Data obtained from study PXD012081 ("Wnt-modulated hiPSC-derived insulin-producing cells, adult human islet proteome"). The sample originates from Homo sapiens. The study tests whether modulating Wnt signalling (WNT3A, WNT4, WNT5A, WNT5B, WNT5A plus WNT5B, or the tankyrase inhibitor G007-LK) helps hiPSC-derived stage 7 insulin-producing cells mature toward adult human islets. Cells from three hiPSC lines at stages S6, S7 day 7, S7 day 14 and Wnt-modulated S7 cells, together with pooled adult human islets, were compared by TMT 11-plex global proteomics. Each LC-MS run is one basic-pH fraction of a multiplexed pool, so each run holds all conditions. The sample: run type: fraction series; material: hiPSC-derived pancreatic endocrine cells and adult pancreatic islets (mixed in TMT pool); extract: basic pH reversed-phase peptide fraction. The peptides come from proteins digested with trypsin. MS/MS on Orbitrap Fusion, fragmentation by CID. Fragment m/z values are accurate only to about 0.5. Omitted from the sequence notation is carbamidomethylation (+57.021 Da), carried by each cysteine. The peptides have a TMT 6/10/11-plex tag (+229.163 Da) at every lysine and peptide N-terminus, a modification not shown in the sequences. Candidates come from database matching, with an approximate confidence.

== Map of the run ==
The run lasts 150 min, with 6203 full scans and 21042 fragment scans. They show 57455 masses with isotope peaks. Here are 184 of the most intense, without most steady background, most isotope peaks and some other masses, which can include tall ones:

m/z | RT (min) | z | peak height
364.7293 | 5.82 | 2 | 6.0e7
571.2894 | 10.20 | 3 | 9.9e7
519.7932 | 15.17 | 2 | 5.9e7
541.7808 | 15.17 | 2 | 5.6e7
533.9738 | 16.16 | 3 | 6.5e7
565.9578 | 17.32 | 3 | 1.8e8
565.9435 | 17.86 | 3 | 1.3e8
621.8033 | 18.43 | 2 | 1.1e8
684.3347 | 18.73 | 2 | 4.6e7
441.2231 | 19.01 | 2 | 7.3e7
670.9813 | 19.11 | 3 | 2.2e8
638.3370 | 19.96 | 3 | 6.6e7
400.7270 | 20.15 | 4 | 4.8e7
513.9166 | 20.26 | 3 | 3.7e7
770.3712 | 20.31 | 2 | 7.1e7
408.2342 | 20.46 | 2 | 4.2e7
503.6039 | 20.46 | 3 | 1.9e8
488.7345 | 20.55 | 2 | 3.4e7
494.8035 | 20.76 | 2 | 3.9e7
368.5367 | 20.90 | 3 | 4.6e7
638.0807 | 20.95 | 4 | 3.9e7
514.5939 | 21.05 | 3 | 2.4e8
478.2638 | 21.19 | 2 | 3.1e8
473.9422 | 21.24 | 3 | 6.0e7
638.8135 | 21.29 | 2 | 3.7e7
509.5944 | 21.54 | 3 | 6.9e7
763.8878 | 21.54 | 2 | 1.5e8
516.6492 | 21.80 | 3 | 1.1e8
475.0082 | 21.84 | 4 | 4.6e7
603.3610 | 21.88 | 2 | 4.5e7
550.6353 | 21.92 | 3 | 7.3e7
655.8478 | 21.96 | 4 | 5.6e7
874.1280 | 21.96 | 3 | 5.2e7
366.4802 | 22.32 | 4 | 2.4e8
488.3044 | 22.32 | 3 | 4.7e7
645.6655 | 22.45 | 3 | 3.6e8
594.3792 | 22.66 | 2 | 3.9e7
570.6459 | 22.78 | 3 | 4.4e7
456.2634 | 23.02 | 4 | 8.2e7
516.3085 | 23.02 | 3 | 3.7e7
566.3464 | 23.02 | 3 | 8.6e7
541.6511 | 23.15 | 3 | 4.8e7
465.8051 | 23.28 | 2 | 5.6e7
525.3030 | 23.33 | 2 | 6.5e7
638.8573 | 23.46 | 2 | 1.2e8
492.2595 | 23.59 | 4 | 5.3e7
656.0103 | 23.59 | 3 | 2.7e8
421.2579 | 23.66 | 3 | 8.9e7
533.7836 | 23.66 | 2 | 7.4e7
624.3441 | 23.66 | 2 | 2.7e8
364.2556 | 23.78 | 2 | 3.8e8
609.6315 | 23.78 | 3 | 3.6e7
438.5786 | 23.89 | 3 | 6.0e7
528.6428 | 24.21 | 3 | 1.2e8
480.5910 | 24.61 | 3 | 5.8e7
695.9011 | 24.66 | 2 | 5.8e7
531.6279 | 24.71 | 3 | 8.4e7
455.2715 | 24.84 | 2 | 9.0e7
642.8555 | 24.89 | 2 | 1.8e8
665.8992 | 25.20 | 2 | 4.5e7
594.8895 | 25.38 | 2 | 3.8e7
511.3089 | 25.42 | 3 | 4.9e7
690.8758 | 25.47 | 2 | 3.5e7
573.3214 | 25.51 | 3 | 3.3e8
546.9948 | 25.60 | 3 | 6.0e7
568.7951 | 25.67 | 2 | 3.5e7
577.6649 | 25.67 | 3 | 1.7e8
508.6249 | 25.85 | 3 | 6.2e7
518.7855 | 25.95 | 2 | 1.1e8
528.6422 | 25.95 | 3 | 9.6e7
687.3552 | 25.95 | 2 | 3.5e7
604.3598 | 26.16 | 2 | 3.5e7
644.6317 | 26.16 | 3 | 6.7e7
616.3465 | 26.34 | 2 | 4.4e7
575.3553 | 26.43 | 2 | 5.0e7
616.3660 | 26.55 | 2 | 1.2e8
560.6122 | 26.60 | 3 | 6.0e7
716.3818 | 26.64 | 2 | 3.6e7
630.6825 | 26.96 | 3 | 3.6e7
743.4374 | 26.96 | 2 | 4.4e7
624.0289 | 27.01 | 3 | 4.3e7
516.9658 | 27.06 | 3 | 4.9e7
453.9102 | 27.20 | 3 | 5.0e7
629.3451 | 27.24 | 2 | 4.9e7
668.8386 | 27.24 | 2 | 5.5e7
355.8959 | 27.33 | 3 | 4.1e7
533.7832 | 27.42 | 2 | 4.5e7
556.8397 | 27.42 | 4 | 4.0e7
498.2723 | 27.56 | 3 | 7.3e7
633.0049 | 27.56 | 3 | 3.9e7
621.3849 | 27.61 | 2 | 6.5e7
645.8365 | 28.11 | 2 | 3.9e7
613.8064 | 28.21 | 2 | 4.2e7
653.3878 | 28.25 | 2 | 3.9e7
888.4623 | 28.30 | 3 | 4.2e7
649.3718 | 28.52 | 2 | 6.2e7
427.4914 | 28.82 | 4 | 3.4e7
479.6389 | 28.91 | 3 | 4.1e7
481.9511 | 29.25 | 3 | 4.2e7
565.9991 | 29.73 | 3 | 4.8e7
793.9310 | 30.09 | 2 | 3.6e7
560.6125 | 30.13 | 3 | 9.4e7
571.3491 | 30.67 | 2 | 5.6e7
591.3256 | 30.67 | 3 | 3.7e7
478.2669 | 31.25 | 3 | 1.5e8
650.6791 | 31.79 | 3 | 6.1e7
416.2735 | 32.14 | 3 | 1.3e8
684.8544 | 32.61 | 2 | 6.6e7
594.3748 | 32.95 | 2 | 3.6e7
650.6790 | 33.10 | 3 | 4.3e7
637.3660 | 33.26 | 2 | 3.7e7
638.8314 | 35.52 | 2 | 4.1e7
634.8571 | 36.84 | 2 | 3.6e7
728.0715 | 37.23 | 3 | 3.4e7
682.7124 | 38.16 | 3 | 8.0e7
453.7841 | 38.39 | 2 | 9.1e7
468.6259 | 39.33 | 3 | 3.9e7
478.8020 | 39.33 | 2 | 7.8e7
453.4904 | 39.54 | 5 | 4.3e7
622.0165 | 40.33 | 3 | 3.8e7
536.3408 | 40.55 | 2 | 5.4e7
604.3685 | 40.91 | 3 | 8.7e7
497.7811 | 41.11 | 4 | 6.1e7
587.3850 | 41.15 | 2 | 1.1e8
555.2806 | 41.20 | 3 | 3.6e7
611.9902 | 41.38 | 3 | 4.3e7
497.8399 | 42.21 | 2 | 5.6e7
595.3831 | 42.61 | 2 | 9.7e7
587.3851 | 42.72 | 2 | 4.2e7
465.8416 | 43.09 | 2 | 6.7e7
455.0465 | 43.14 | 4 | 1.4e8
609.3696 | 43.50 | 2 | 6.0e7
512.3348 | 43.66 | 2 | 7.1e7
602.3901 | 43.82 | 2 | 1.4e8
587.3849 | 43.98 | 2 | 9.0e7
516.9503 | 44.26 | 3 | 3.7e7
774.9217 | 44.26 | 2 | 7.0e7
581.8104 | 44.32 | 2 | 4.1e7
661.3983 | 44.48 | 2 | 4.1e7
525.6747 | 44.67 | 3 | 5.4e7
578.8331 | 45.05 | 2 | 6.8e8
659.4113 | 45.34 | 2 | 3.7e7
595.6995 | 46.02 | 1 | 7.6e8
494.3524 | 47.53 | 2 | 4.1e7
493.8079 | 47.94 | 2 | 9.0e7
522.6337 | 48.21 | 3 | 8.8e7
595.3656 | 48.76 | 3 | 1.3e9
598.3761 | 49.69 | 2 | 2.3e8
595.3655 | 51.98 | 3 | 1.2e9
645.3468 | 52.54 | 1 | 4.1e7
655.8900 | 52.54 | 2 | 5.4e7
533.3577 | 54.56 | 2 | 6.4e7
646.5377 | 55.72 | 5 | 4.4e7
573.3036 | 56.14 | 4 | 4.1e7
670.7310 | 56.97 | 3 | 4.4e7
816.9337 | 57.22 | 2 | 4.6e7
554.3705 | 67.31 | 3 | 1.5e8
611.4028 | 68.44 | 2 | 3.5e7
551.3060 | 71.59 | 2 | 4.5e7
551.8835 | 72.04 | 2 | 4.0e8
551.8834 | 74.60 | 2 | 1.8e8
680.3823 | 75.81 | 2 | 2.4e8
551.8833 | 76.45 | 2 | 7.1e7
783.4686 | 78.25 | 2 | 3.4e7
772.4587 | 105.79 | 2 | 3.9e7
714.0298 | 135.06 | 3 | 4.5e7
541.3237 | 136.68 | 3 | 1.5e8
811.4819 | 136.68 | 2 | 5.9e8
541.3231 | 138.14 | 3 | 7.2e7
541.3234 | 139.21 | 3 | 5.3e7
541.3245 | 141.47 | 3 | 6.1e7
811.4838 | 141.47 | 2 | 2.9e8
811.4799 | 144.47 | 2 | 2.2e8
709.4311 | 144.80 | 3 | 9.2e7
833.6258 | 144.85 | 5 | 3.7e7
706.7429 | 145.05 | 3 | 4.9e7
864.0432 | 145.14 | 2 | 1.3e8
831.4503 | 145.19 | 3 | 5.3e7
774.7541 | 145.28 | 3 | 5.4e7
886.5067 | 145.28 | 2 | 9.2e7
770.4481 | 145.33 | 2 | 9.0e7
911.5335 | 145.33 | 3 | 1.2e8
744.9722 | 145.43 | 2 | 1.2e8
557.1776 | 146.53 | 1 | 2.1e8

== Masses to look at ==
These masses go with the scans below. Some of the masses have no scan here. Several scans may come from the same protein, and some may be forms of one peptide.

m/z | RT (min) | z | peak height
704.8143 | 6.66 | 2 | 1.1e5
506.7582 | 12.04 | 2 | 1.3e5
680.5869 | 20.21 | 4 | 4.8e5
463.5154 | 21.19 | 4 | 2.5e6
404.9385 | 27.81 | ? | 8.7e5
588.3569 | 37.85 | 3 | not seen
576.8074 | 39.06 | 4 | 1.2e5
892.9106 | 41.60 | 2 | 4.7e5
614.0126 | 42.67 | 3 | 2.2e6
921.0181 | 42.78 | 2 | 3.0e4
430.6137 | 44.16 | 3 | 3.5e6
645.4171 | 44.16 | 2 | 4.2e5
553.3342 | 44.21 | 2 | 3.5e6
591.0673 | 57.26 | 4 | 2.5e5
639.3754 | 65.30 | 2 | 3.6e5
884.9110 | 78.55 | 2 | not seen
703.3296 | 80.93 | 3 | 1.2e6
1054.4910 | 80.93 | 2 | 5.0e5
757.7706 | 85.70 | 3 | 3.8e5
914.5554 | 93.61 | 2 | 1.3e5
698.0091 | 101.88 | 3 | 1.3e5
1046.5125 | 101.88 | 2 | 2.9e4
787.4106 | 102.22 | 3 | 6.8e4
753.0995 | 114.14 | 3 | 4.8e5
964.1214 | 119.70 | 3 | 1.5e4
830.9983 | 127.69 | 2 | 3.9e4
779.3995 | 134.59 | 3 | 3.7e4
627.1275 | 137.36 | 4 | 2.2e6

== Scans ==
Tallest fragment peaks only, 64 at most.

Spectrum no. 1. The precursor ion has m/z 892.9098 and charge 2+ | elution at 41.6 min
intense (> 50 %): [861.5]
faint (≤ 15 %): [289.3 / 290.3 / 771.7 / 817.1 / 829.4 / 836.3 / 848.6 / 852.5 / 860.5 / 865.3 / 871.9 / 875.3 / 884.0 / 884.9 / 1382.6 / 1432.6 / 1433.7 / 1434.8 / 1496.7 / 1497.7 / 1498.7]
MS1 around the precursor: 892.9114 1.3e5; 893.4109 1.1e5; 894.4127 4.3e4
Best candidate: M(+15.99)GQMAMGGAMGIN(+0.98)NR
Reliability: 10%
Other contenders: MGQMAM(+15.99)GGAMGIN(+0.98)NR (10%); MGQM(+15.99)AMGGAMGIN(+0.98)NR (10%); M(+15.99)GQ(+0.98)MAMGGAMGINNR (5%)
Same sequence; the site is what is uncertain.
Assignments, assuming the first: 289.3 y2 | 1496.7 b13

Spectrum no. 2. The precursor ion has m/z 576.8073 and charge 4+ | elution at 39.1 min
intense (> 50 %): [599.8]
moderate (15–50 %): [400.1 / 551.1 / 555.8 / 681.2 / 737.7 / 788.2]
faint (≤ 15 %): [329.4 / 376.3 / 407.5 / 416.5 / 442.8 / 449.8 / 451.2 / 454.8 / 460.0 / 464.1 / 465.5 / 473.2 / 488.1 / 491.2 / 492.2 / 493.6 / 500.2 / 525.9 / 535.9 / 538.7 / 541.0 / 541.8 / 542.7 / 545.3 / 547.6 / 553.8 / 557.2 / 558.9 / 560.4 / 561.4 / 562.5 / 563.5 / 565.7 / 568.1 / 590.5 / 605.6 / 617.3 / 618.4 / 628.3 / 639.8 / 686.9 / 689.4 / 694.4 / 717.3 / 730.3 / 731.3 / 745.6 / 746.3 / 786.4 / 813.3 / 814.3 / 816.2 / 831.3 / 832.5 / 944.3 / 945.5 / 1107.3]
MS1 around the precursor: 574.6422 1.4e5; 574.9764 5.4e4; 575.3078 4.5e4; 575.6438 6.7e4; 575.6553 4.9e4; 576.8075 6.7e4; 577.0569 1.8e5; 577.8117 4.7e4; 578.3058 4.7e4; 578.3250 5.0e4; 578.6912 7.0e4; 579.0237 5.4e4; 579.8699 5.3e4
Best candidate: EEEITLYPDKHGCVR
Reliability: 99%
Assignments: 400.1 y8(3+) | 491.2 y4 | 525.9 y11(3+) | 545.3 b7-18(2+) | 551.1 y7(2+) | 599.8 y8(2+) | 617.3 b3 | 618.4 b3+i | 681.2 y9(2+) | 730.3 b4 | 731.3 b4+i | 737.7 y10(2+) | 788.2 y11(2+) | 813.3 b5-18 | 814.3 b5-18+i | 831.3 b5 | 944.3 b6

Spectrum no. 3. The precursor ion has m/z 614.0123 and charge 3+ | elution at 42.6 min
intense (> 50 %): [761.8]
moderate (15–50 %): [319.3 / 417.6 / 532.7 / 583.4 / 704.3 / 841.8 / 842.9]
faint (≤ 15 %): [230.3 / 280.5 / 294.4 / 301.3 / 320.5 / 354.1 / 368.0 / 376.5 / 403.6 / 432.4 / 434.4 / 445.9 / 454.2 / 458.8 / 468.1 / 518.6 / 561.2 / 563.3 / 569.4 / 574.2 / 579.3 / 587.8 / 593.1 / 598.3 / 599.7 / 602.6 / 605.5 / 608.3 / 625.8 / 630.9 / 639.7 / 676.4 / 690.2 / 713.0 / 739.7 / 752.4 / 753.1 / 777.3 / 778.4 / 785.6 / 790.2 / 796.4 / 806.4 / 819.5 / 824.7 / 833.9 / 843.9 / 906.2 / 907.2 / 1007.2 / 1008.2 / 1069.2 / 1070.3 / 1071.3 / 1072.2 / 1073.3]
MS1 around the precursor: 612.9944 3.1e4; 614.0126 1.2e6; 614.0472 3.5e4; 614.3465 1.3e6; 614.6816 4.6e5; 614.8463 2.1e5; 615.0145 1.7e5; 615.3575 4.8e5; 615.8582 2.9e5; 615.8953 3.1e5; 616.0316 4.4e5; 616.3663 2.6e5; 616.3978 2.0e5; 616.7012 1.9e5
Best candidate: KFVTETLEDGSR
Reliability: 99%
Assignments: 301.3 y3-18 | 319.3 y3 | 368.0 b2(2+) | 417.6 b3(2+) | 434.4 y4 | 468.1 b4(2+) | 532.7 b5(2+) | 563.3 y5 | 574.2 b6-18(2+) | 639.7 b7(2+) | 676.4 y6 | 704.3 b8(2+) | 761.8 b9(2+) | 790.2 b10(2+) | 833.9 b11(2+) or b3

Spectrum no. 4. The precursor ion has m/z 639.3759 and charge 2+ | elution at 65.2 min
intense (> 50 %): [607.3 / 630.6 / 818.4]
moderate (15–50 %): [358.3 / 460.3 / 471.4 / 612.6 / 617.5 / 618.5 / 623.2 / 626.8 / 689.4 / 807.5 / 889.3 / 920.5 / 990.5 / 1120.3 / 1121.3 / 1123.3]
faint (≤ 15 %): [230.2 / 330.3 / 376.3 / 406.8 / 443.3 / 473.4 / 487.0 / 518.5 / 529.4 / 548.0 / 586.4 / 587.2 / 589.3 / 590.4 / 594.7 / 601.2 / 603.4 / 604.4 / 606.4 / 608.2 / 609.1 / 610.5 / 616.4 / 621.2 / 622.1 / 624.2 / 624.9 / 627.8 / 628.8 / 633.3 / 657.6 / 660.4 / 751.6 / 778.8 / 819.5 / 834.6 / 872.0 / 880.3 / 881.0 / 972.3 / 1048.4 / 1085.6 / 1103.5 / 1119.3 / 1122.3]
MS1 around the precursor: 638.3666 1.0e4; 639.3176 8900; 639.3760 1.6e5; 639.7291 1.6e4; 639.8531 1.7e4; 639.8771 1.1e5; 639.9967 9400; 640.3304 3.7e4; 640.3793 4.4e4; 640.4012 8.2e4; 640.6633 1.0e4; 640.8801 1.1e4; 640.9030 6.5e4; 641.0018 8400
Best candidate: QIFAEATLR
Reliability: 99%
Assignments: 330.3 a1 | 358.3 b1 | 443.3 a2 or y4-17 | 460.3 y4 | 471.4 b2 | 589.3 y5 | 618.5 b3 | 630.6 precursor-18(2+) | 660.4 y6 | 689.4 b4 | 807.5 y7 | 818.4 b5 | 819.5 b5+i | 920.5 y8 | 990.5 b7 | 1085.6 b8-18 | 1103.5 b8

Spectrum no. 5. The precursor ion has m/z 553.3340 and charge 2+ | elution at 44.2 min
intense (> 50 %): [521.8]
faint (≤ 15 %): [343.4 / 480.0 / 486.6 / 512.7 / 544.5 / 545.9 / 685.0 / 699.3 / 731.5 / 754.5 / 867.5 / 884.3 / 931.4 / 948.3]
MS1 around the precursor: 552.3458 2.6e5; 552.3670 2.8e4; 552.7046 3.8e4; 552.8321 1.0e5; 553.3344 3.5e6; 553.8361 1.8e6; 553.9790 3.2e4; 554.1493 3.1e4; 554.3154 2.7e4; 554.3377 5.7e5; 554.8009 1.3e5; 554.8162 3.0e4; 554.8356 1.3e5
Best candidate: LM(+15.99)LQSLR
Reliability: 55%
Other contenders: LM(+15.99)IQSLR (35%)
These differ only by I and L, which have the same mass.
Assignments, assuming the first: 731.5 b4

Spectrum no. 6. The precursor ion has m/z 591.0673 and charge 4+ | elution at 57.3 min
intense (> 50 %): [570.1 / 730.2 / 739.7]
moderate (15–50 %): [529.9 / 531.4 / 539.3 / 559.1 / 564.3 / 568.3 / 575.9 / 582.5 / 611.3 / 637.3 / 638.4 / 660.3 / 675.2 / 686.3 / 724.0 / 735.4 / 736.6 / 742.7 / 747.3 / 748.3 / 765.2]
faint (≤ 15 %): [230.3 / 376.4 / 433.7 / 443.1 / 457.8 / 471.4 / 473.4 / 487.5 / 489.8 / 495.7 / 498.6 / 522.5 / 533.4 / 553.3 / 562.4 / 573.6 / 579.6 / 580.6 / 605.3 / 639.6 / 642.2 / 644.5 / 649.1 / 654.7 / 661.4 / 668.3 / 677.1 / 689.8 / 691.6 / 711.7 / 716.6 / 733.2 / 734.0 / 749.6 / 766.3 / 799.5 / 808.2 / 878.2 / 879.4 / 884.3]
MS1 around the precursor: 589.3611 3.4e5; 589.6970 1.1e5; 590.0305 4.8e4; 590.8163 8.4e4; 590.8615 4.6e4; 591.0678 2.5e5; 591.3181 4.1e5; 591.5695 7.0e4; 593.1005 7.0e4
Best candidate: EYDQLLKEHSELQDR
Reliability: 99%
Assignments: 539.3 b9(3+) | 575.9 y12(3+) | 637.3 b3 | 638.4 b3+i | 642.2 y5-18 | 660.3 y5 | 661.4 y5+i | 675.2 b7(2+) | 686.3 y9(2+) | 739.7 b8(2+) | 742.7 y10(2+) | 747.3 y6 | 765.2 b4 | 766.3 b4+i | 808.2 b9(2+) | 884.3 y7

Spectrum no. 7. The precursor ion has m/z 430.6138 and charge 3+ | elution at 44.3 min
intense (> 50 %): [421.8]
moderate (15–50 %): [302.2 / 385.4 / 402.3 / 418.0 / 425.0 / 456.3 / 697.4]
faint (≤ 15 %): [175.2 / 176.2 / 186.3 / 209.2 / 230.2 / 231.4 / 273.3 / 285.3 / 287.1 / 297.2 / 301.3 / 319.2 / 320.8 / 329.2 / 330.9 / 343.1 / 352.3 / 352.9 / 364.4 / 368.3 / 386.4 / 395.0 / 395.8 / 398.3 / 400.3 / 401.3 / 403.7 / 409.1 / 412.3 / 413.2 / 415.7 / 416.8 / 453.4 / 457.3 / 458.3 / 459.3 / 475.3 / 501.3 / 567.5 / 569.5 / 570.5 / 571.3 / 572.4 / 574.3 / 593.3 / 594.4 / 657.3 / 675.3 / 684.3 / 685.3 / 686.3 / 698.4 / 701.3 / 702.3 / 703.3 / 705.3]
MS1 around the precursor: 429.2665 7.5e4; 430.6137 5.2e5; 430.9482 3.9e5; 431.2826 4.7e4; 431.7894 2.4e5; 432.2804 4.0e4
Best candidate: LLLQHAPLR
Reliability: 99%
Assignments: 175.2 y1 | 297.2 y5(2+) | 385.4 y3 | 386.4 y3+i | 418.0 y7(2+) or b5(2+) | 425.0 precursor-18(3+) | 453.4 b6(2+) | 456.3 y4 or b2 | 569.5 b3 | 570.5 b3+i | 593.3 y5 | 594.4 y5+i | 697.4 b4 | 698.4 b4+i

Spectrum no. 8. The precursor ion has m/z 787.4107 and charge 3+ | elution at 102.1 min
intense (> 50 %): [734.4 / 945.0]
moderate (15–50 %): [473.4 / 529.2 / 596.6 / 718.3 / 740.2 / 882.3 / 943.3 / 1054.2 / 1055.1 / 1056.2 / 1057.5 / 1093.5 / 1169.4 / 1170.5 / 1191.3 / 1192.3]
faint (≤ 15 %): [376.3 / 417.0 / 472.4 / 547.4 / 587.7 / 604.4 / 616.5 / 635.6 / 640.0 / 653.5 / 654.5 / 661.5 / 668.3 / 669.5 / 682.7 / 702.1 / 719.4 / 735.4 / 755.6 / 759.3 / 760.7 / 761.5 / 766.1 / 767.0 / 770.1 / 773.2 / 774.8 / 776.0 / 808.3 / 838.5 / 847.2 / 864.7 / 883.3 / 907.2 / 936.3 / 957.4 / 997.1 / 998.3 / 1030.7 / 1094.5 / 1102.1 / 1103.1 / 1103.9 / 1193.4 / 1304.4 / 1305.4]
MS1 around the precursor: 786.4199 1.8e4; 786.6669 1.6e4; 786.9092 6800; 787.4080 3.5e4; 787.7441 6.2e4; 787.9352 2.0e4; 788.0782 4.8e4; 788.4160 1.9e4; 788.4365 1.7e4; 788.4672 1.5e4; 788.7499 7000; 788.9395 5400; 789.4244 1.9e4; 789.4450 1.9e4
Best candidate: AFVGGGPQLLHGDTIYSGADR
Reliability: 99%
Assignments: 473.4 y13(3+) | 529.2 b3-18 or b9(2+) | 596.6 y11(2+) | 653.5 b11(2+) | 668.3 y6 | 682.7 b12(2+) | 718.3 b6 | 719.4 b6+i | 740.2 b13(2+) | 773.2 y14(2+) | 882.3 y8 | 883.3 y8+i | 907.2 y18(2+) | 943.3 b8 | 997.1 y9 | 1054.2 y10 | 1055.1 y10+i | 1093.5 b20(2+) | 1169.4 b10 | 1170.5 b10+i | 1191.3 y11 | 1192.3 y11+i | 1304.4 y12 | 1305.4 y12+i

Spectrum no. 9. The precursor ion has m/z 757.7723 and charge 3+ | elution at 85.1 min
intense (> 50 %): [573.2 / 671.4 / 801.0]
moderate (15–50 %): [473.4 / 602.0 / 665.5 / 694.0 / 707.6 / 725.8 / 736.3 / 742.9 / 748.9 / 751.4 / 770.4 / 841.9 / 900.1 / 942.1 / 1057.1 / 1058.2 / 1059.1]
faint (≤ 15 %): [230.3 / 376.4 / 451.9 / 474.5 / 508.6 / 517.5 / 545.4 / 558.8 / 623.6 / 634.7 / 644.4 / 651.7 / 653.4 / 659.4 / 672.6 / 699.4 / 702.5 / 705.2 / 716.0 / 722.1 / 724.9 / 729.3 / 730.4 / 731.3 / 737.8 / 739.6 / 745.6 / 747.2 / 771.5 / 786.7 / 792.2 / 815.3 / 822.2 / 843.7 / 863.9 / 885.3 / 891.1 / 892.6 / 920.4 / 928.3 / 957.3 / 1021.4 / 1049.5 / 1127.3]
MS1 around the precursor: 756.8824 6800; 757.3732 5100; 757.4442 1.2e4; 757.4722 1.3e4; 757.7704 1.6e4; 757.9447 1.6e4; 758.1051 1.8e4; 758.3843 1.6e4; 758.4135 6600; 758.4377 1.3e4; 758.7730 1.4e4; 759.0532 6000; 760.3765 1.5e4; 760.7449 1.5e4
Best candidate: WEKLEGQGDVPTPK
Reliability: 99%
Assignments: 376.4 y1 | 451.9 b3(2+) | 473.4 y2 | 474.5 y2+i | 545.4 b2 | 573.2 b5(2+) | 653.4 y4-18 | 665.5 b7(2+) | 671.4 y4 | 672.6 y4+i | 694.0 b8(2+) | 751.4 b9(2+) | 770.4 y5 | 771.5 y5+i | 801.0 b10(2+) | 863.9 y12(2+) | 891.1 b12-18(2+) | 900.1 b12(2+)

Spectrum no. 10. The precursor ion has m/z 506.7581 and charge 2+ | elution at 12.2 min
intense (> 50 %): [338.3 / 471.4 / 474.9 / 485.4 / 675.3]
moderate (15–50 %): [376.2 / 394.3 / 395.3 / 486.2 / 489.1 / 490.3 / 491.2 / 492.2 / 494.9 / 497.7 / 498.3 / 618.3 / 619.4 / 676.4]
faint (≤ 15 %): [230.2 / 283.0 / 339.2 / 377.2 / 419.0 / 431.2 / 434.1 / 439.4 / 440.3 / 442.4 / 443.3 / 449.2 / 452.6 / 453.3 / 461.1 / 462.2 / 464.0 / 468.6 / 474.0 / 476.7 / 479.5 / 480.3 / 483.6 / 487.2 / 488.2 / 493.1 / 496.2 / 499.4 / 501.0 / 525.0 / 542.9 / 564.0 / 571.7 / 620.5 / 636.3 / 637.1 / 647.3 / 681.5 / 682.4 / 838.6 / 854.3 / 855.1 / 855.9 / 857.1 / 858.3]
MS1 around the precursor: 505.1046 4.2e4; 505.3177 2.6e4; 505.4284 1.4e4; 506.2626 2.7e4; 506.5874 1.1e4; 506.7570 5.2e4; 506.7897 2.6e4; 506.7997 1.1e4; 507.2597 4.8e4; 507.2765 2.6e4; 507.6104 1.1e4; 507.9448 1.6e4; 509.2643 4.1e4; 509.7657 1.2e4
Best candidate: MEGAGYR
Reliability: 85%
Assignments: 338.3 y2 | 449.2 y4-17 | 497.7 precursor-18(2+) | 618.3 b4 | 675.3 b5 | 676.4 b5+i | 838.6 b6

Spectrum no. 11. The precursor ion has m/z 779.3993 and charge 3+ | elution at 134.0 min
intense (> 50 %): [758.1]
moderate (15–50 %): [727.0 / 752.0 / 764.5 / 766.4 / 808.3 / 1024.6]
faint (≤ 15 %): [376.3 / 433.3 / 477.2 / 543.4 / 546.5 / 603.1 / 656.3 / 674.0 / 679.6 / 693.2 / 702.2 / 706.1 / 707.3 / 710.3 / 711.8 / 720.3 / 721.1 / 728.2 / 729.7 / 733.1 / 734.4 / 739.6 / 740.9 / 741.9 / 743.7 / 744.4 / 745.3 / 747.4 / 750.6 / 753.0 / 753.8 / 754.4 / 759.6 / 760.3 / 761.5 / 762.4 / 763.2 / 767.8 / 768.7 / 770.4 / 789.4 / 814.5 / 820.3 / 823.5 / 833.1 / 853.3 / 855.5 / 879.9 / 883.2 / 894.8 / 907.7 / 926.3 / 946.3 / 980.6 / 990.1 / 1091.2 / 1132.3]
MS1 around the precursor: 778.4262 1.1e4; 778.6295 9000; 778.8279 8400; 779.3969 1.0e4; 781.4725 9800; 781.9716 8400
Best candidate: DVVLPTYDITHSM(+15.99)LEAMR
Reliability: 60%
Other contenders: DVVLPTYDITHSMLEAM(+15.99)R (30%)
Same sequence; the site is what is uncertain.
Assignments, assuming the first: 543.4 b3 | 603.1 y10(2+) | 656.3 b4 | 674.0 b10(2+) | 766.4 y6 | 853.3 y7 | 980.6 b15(2+)

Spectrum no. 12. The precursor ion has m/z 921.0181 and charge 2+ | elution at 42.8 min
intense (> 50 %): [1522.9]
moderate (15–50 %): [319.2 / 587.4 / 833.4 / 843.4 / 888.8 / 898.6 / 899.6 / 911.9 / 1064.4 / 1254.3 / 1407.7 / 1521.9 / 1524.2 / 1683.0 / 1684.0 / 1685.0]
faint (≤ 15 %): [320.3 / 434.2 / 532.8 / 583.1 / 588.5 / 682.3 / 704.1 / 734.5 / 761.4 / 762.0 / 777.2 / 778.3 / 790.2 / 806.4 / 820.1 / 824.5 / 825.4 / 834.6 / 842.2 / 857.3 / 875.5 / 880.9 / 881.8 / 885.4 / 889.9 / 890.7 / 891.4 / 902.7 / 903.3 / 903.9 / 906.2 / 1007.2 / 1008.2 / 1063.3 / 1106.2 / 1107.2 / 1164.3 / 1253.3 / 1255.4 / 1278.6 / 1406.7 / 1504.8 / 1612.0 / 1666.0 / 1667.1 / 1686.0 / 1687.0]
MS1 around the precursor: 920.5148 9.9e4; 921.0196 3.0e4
Best candidate: KFVTETLEDGSR picked at isotope +1
Reliability: 99%
Assignments: 319.2 y3 | 434.2 y4 | 587.4 b1 | 588.5 b1+i | 704.1 b8(2+) | 734.5 b2 | 761.4 b9(2+) | 777.2 y7 | 778.3 y7+i | 790.2 b10(2+) | 833.4 b11(2+) or b3 | 911.9 precursor-18(2+) | 1406.7 b8 | 1504.8 b9-17 | 1521.9 b9 | 1666.0 b11 | 1667.1 b11+i

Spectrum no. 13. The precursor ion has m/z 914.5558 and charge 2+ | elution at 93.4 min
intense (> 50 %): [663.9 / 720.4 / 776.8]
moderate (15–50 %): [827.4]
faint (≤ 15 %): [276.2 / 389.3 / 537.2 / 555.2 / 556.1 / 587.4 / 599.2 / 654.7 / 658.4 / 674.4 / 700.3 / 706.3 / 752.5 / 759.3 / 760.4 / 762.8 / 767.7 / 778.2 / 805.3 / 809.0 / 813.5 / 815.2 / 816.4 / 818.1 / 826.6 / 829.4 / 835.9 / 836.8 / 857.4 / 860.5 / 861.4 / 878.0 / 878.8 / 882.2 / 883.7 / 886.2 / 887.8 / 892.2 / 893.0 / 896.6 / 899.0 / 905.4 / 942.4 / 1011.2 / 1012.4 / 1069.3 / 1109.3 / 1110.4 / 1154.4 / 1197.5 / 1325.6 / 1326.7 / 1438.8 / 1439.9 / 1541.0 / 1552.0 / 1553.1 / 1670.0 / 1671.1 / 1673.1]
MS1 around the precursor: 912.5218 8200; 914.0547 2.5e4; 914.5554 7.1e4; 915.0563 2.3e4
Best candidate: LKELPDTVGELR
Reliability: 90%
Assignments: 674.4 y6 | 700.3 b2 | 827.4 b11(2+) | 829.4 b3 | 886.2 y8 | 905.4 precursor-18(2+) | 1110.4 y10-18 | 1154.4 b6 | 1326.7 a8

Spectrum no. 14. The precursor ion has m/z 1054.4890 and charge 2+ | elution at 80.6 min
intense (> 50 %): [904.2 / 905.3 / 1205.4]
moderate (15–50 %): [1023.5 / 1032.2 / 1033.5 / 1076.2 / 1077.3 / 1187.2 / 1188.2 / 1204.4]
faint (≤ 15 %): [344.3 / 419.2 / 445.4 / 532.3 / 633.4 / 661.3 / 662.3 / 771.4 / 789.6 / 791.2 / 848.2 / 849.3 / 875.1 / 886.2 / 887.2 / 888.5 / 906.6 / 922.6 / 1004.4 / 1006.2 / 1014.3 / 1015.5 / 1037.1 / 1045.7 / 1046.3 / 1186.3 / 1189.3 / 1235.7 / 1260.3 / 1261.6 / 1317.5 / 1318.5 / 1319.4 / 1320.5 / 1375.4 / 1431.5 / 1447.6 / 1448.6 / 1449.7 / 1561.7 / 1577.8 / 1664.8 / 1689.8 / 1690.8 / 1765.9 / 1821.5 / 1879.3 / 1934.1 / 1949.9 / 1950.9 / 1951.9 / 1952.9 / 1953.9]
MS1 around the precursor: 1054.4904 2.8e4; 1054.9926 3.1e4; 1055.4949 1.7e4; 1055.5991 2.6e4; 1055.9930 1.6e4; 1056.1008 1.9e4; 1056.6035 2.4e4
Best candidate: NTSEQDQPMGGWEMIR
Reliability: 99%
Assignments: 419.2 y3 | 532.3 b3 | 661.3 b4 | 662.3 b4+i | 791.2 y6 | 848.2 y7 | 886.2 b6-18 | 887.2 b6-17 | 904.2 b6 | 905.3 b6+i | 1004.4 a7 | 1014.3 b7-18 | 1032.2 b7 | 1046.3 precursor-17(2+) | 1076.2 y9 | 1186.3 y10-18 | 1204.4 y10 | 1260.3 b9 | 1317.5 b10 | 1319.4 y11 | 1447.6 y12 | 1689.8 b13

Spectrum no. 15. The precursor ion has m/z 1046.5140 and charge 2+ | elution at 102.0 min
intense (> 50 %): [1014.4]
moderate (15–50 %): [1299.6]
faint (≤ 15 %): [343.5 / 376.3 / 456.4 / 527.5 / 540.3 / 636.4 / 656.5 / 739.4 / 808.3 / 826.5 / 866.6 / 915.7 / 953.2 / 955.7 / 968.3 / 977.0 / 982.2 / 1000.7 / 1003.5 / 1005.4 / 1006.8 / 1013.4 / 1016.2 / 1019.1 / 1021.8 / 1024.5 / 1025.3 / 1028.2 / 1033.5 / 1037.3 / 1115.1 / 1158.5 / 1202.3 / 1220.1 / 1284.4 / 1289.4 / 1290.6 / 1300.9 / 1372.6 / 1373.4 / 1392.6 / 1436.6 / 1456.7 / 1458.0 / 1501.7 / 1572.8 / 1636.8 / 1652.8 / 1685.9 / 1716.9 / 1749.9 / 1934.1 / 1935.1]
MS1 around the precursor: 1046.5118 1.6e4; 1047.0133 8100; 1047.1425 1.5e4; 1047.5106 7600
Best candidate: LLAEM(+15.99)SSFCGDMEK
Reliability: 90%
Assignments: 376.3 y1 | 636.4 y3 | 656.5 b4 | 968.3 y6 | 1289.4 y9 | 1456.7 b11

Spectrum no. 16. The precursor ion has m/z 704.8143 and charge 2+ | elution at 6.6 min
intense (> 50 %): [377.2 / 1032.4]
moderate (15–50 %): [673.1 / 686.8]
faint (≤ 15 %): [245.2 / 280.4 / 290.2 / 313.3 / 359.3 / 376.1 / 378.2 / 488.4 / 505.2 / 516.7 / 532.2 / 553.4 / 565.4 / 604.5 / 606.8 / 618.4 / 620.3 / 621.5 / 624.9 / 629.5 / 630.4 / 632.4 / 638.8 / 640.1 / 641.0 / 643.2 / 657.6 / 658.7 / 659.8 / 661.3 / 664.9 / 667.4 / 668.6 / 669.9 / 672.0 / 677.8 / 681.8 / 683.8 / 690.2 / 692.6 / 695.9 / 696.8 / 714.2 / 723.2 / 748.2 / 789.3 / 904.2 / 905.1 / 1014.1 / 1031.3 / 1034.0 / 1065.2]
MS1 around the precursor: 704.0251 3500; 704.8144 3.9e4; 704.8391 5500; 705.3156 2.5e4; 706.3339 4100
Against scan 14, the neutral mass is about 699.35 Da lighter. Shared peaks include scan 14's b4, b6 and b7. Shifted by that mass: that scan's y9 to 377.2 (y4 here), y10 to 505.2 (y5 here), y11 to 620.3 (y6 here), y12 to 748.2 (y7 here).
Best candidate: NTSEQDQPM(+15.99)GG
Reliability: 98%
Assignments: 377.2 y4 | 378.2 y4+i | 505.2 y5 | 620.3 y6 | 621.5 y6+i | 661.3 b4 | 695.9 precursor-18(2+) | 748.2 y7 | 789.3 b5 | 904.2 b6 | 905.1 b6+i | 1032.4 b7

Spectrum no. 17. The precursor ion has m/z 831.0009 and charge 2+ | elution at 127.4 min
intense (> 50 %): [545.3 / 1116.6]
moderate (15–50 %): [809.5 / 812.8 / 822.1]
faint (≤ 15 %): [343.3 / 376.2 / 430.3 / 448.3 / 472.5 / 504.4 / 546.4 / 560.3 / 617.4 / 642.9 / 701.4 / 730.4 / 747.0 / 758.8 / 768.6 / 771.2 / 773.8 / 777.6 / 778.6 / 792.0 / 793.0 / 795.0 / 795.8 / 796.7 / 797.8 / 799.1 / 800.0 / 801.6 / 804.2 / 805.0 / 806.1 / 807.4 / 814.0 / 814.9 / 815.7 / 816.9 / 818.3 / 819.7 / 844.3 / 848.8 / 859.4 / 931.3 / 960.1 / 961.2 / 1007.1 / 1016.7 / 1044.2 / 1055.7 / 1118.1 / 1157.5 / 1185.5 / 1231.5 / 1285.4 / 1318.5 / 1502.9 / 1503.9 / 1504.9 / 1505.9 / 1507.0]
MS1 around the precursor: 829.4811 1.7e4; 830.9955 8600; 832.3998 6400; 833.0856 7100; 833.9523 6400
Best candidate: LSN(+0.98)GVTEILQK
Reliability: 99%
Assignments: 343.3 b1 | 376.2 y1 | 504.4 y2 | 545.3 b3 | 546.4 b3+i | 617.4 y3 | 701.4 b5 | 730.4 y4 | 822.1 precursor-18(2+) | 859.4 y5 | 931.3 b7 | 1116.6 y8 | 1157.5 b9 | 1231.5 y9 | 1318.5 y10

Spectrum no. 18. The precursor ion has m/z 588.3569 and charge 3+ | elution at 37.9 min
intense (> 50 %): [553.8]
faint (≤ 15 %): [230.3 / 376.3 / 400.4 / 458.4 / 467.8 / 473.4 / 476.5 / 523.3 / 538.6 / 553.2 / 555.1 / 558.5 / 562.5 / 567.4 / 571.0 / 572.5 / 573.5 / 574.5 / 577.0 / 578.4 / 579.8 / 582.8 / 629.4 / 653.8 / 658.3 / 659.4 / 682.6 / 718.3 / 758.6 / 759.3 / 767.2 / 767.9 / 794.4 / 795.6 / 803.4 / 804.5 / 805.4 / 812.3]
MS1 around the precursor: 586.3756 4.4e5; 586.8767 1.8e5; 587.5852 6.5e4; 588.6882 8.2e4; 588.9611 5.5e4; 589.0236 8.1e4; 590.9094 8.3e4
Best candidate: VELSPGPPKPAGR
Reliability: 90%
Assignments: 458.4 b2 | 476.5 y7(2+) | 553.8 y9(2+) | 658.3 b4 | 659.4 b4+i | 682.6 b9(2+)

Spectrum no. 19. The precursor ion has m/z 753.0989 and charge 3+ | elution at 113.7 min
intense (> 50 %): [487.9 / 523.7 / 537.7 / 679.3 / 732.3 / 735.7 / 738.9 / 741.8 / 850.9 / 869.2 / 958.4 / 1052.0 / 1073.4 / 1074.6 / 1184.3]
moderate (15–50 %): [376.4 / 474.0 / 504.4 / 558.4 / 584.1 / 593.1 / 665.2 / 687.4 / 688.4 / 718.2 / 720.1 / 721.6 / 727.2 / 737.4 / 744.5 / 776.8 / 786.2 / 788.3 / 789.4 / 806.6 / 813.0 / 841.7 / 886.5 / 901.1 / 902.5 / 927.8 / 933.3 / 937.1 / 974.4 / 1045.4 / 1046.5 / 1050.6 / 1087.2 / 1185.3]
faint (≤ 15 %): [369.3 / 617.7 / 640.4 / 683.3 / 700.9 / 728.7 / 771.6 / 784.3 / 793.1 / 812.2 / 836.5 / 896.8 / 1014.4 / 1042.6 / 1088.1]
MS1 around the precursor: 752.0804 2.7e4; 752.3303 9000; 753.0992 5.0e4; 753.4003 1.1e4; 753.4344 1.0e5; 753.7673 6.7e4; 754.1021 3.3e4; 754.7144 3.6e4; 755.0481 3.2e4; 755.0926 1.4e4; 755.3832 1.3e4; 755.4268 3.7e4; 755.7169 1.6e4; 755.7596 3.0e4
Best candidate: LPRPLPAVPGELTEATPNR
Reliability: 99%
Assignments: 487.9 b7(2+) | 558.4 y5 | 593.1 y11(2+) | 679.3 b11(2+) | 687.4 y6 | 688.4 y6+i | 735.7 b12(2+) | 776.8 b13-18(2+) | 786.2 b13(2+) | 788.3 y7 | 850.9 b14(2+) | 901.1 y8 | 958.4 y18(2+) | 974.4 b7 | 1073.4 b8 | 1087.2 y10 | 1088.1 y10+i | 1184.3 y11 | 1185.3 y11+i

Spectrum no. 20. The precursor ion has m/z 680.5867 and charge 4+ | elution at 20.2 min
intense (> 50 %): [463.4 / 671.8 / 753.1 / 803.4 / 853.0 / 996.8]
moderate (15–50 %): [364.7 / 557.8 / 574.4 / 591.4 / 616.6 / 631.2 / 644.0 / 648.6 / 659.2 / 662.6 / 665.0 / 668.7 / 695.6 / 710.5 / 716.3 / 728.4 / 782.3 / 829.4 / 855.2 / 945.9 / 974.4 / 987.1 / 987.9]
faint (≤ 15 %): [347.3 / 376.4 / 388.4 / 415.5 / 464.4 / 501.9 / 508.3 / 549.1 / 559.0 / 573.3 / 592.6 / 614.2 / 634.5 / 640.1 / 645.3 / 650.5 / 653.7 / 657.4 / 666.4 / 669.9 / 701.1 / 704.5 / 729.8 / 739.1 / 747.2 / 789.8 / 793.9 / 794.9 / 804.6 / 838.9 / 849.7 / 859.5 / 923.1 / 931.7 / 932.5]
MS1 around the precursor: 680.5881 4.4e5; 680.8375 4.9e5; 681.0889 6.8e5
Best candidate: RCQEAQNGSESEVWTHQSK
Reliability: 99%
Assignments: 376.4 y1 | 463.4 y2 | 464.4 y2+i | 501.9 b6(2+) | 508.3 y6(2+) | 574.4 y3-17 | 591.4 y3 | 695.6 b10(2+) | 710.5 y4-18 or b16(3+) | 728.4 y4 | 739.1 b11(2+) | 753.1 b17(3+) | 803.4 b4 or b12(2+) | 829.4 y5 | 853.0 b13(2+) | 859.5 y13(2+) | 945.9 b14(2+) | 996.8 b15(2+)

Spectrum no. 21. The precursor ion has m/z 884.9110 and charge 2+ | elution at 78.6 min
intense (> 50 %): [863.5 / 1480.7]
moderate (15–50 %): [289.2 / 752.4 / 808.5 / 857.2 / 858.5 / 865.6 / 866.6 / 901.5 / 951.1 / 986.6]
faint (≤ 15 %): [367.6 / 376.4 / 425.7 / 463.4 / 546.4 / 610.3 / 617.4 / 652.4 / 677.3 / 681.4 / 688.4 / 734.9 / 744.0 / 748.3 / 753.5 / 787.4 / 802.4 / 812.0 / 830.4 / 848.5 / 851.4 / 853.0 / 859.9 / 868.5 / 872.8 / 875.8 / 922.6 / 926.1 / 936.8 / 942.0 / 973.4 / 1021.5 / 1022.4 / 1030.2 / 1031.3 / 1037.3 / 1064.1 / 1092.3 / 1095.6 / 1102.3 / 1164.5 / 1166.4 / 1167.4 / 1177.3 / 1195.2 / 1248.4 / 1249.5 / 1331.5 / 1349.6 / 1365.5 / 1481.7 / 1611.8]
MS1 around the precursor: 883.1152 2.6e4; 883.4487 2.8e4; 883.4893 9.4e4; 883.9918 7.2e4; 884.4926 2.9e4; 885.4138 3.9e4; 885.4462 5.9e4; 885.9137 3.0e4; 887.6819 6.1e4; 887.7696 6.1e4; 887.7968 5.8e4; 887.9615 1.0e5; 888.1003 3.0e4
Best candidate: MGQMAMGGAMGIN(+0.98)NR
Reliability: 99%
Assignments: 289.2 y2 | 546.4 b3 | 677.3 b4 | 688.4 y6-17 | 748.3 b5 | 851.4 a6 | 875.8 precursor-18(2+) | 1021.5 y10 | 1365.5 b12 | 1480.7 b13 | 1481.7 b13+i

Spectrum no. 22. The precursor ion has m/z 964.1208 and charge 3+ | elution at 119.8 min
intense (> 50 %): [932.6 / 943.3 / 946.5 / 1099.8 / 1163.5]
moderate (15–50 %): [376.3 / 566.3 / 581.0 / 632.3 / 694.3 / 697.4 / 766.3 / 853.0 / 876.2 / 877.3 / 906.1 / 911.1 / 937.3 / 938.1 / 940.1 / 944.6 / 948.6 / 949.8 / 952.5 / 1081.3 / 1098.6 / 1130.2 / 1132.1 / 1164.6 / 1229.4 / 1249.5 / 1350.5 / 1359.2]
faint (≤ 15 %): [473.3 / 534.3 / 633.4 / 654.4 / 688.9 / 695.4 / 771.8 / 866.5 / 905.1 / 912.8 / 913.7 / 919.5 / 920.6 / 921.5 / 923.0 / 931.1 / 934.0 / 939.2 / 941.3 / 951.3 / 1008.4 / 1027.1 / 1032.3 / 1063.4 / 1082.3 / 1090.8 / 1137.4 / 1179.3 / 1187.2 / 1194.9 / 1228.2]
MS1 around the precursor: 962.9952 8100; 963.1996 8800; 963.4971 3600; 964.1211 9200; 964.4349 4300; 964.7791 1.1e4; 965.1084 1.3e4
Best candidate: ECLPM(+15.99)PSMNSAAQFCNICSAK
Reliability: 70%
Other contenders: ECLPMPSM(+15.99)NSAAQFCNICSAK (20%)
Same sequence; the site is what is uncertain.
Assignments, assuming the first: 376.3 y1 | 534.3 y3 | 632.3 b3 | 633.4 b3+i | 694.3 y4 | 695.4 y4+i | 876.2 b5 | 877.3 b5+i | 921.5 y6 | 1008.4 y16(2+) | 1063.4 y7-18 | 1081.3 y7 or y17(2+) | 1130.2 y18(2+) | 1163.5 a8 | 1179.3 b18(2+)

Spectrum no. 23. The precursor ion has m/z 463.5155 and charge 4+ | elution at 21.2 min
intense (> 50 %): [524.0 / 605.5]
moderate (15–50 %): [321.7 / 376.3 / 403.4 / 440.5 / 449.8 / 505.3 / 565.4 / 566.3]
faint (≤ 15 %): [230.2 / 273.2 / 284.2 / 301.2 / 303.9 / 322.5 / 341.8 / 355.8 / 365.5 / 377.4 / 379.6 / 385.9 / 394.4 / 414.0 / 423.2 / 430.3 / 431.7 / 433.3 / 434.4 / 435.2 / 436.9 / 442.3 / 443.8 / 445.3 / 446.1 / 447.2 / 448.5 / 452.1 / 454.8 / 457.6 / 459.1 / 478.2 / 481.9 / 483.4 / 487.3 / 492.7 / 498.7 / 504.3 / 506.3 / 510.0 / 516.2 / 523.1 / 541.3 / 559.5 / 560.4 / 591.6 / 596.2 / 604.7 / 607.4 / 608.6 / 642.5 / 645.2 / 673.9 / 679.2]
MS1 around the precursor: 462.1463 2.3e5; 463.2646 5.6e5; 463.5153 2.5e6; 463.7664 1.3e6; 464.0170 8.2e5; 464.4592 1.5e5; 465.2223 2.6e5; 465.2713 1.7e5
Best candidate: KGICEYHEK
Reliability: 99%
Assignments: 321.7 y3(2+) | 376.3 y1 | 377.4 y1+i | 403.4 y4(2+) or y7(3+) | 449.8 b7(3+) | 492.7 b8(3+) | 505.3 y2 | 506.3 y2+i | 524.0 b5(2+) | 559.5 a1 | 605.5 b6(2+) | 642.5 y3

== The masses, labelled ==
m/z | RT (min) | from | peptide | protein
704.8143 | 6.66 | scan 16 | NTSEQDQPM(+15.99)GG | LMNB1
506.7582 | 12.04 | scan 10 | MEGAGYR | TBC1D17
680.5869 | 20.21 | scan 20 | RCQEAQNGSESEVWTHQSK | SUGT1
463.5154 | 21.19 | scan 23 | KGICEYHEK | SUGT1
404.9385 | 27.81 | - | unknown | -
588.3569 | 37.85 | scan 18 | VELSPGPPKPAGR | RPUSD2
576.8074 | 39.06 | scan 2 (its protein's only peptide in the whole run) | EEEITLYPDKHGCVR | USP7 (rests on one peptide)
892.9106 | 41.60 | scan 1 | M(+15.99)GQMAMGGAMGIN(+0.98)NR (only a guess) | NONO, if the peptide is right
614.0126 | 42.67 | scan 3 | KFVTETLEDGSR | TEX10
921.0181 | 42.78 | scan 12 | KFVTETLEDGSR picked at isotope +1 | TEX10
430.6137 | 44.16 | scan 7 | LLLQHAPLR | TEX10
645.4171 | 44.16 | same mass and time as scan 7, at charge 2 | LLLQHAPLR | TEX10
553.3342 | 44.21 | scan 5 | LM(+15.99)LQSLR (I or L uncertain) | TEX10 (or a close relative)
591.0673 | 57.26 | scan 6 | EYDQLLKEHSELQDR | BCAP29
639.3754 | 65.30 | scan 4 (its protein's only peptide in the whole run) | QIFAEATLR | AFG2A (rests on one peptide)
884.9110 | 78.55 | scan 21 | MGQMAMGGAMGIN(+0.98)NR | NONO
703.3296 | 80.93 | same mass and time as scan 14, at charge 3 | NTSEQDQPMGGWEMIR | LMNB1
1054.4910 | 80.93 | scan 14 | NTSEQDQPMGGWEMIR | LMNB1
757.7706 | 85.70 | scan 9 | WEKLEGQGDVPTPK | SUGT1
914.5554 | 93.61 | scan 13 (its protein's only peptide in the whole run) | LKELPDTVGELR | LRSAM1 (rests on one peptide)
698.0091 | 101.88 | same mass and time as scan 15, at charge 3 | LLAEM(+15.99)SSFCGDMEK | API5
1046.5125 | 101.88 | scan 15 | LLAEM(+15.99)SSFCGDMEK | API5
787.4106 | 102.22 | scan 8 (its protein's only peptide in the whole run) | AFVGGGPQLLHGDTIYSGADR | B9D2 (rests on one peptide)
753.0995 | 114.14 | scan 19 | LPRPLPAVPGELTEATPNR | NAGLU
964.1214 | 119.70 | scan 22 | ECLPM(+15.99)PSMNSAAQFCNICSAK (site uncertain) | VPS41
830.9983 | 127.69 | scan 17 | LSN(+0.98)GVTEILQK | VPS41
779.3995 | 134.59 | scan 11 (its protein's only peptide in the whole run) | DVVLPTYDITHSM(+15.99)LEAMR (site uncertain) | POGLUT3 (rests on one peptide)
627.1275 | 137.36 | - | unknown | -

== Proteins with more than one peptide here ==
- Scans 3, 5, 7 and 12: 3 peptides of Testis-expressed protein 10 (TEX10, Q9NXF1). These scans cover residues 462-473, 842-848 and 866-874 of its 929 residues. 1 of the peptides could also come from a close relative.
- Scans 9, 20 and 23: 3 peptides of Protein SGT1 homolog (SUGT1, Q9Y2Z0). These scans cover residues 85-93, 153-171 and 254-267 of its 365 residues.
- Scans 14 and 16: 2 peptides of Lamin-B1 (LMNB1, P20700). These scans cover residues 458-473 of its 586 residues.
- Scans 17 and 22: 2 peptides of Vacuolar protein sorting-associated protein 41 homolog (VPS41, P49754). These scans cover residues 35-45 and 821-841 of its 854 residues.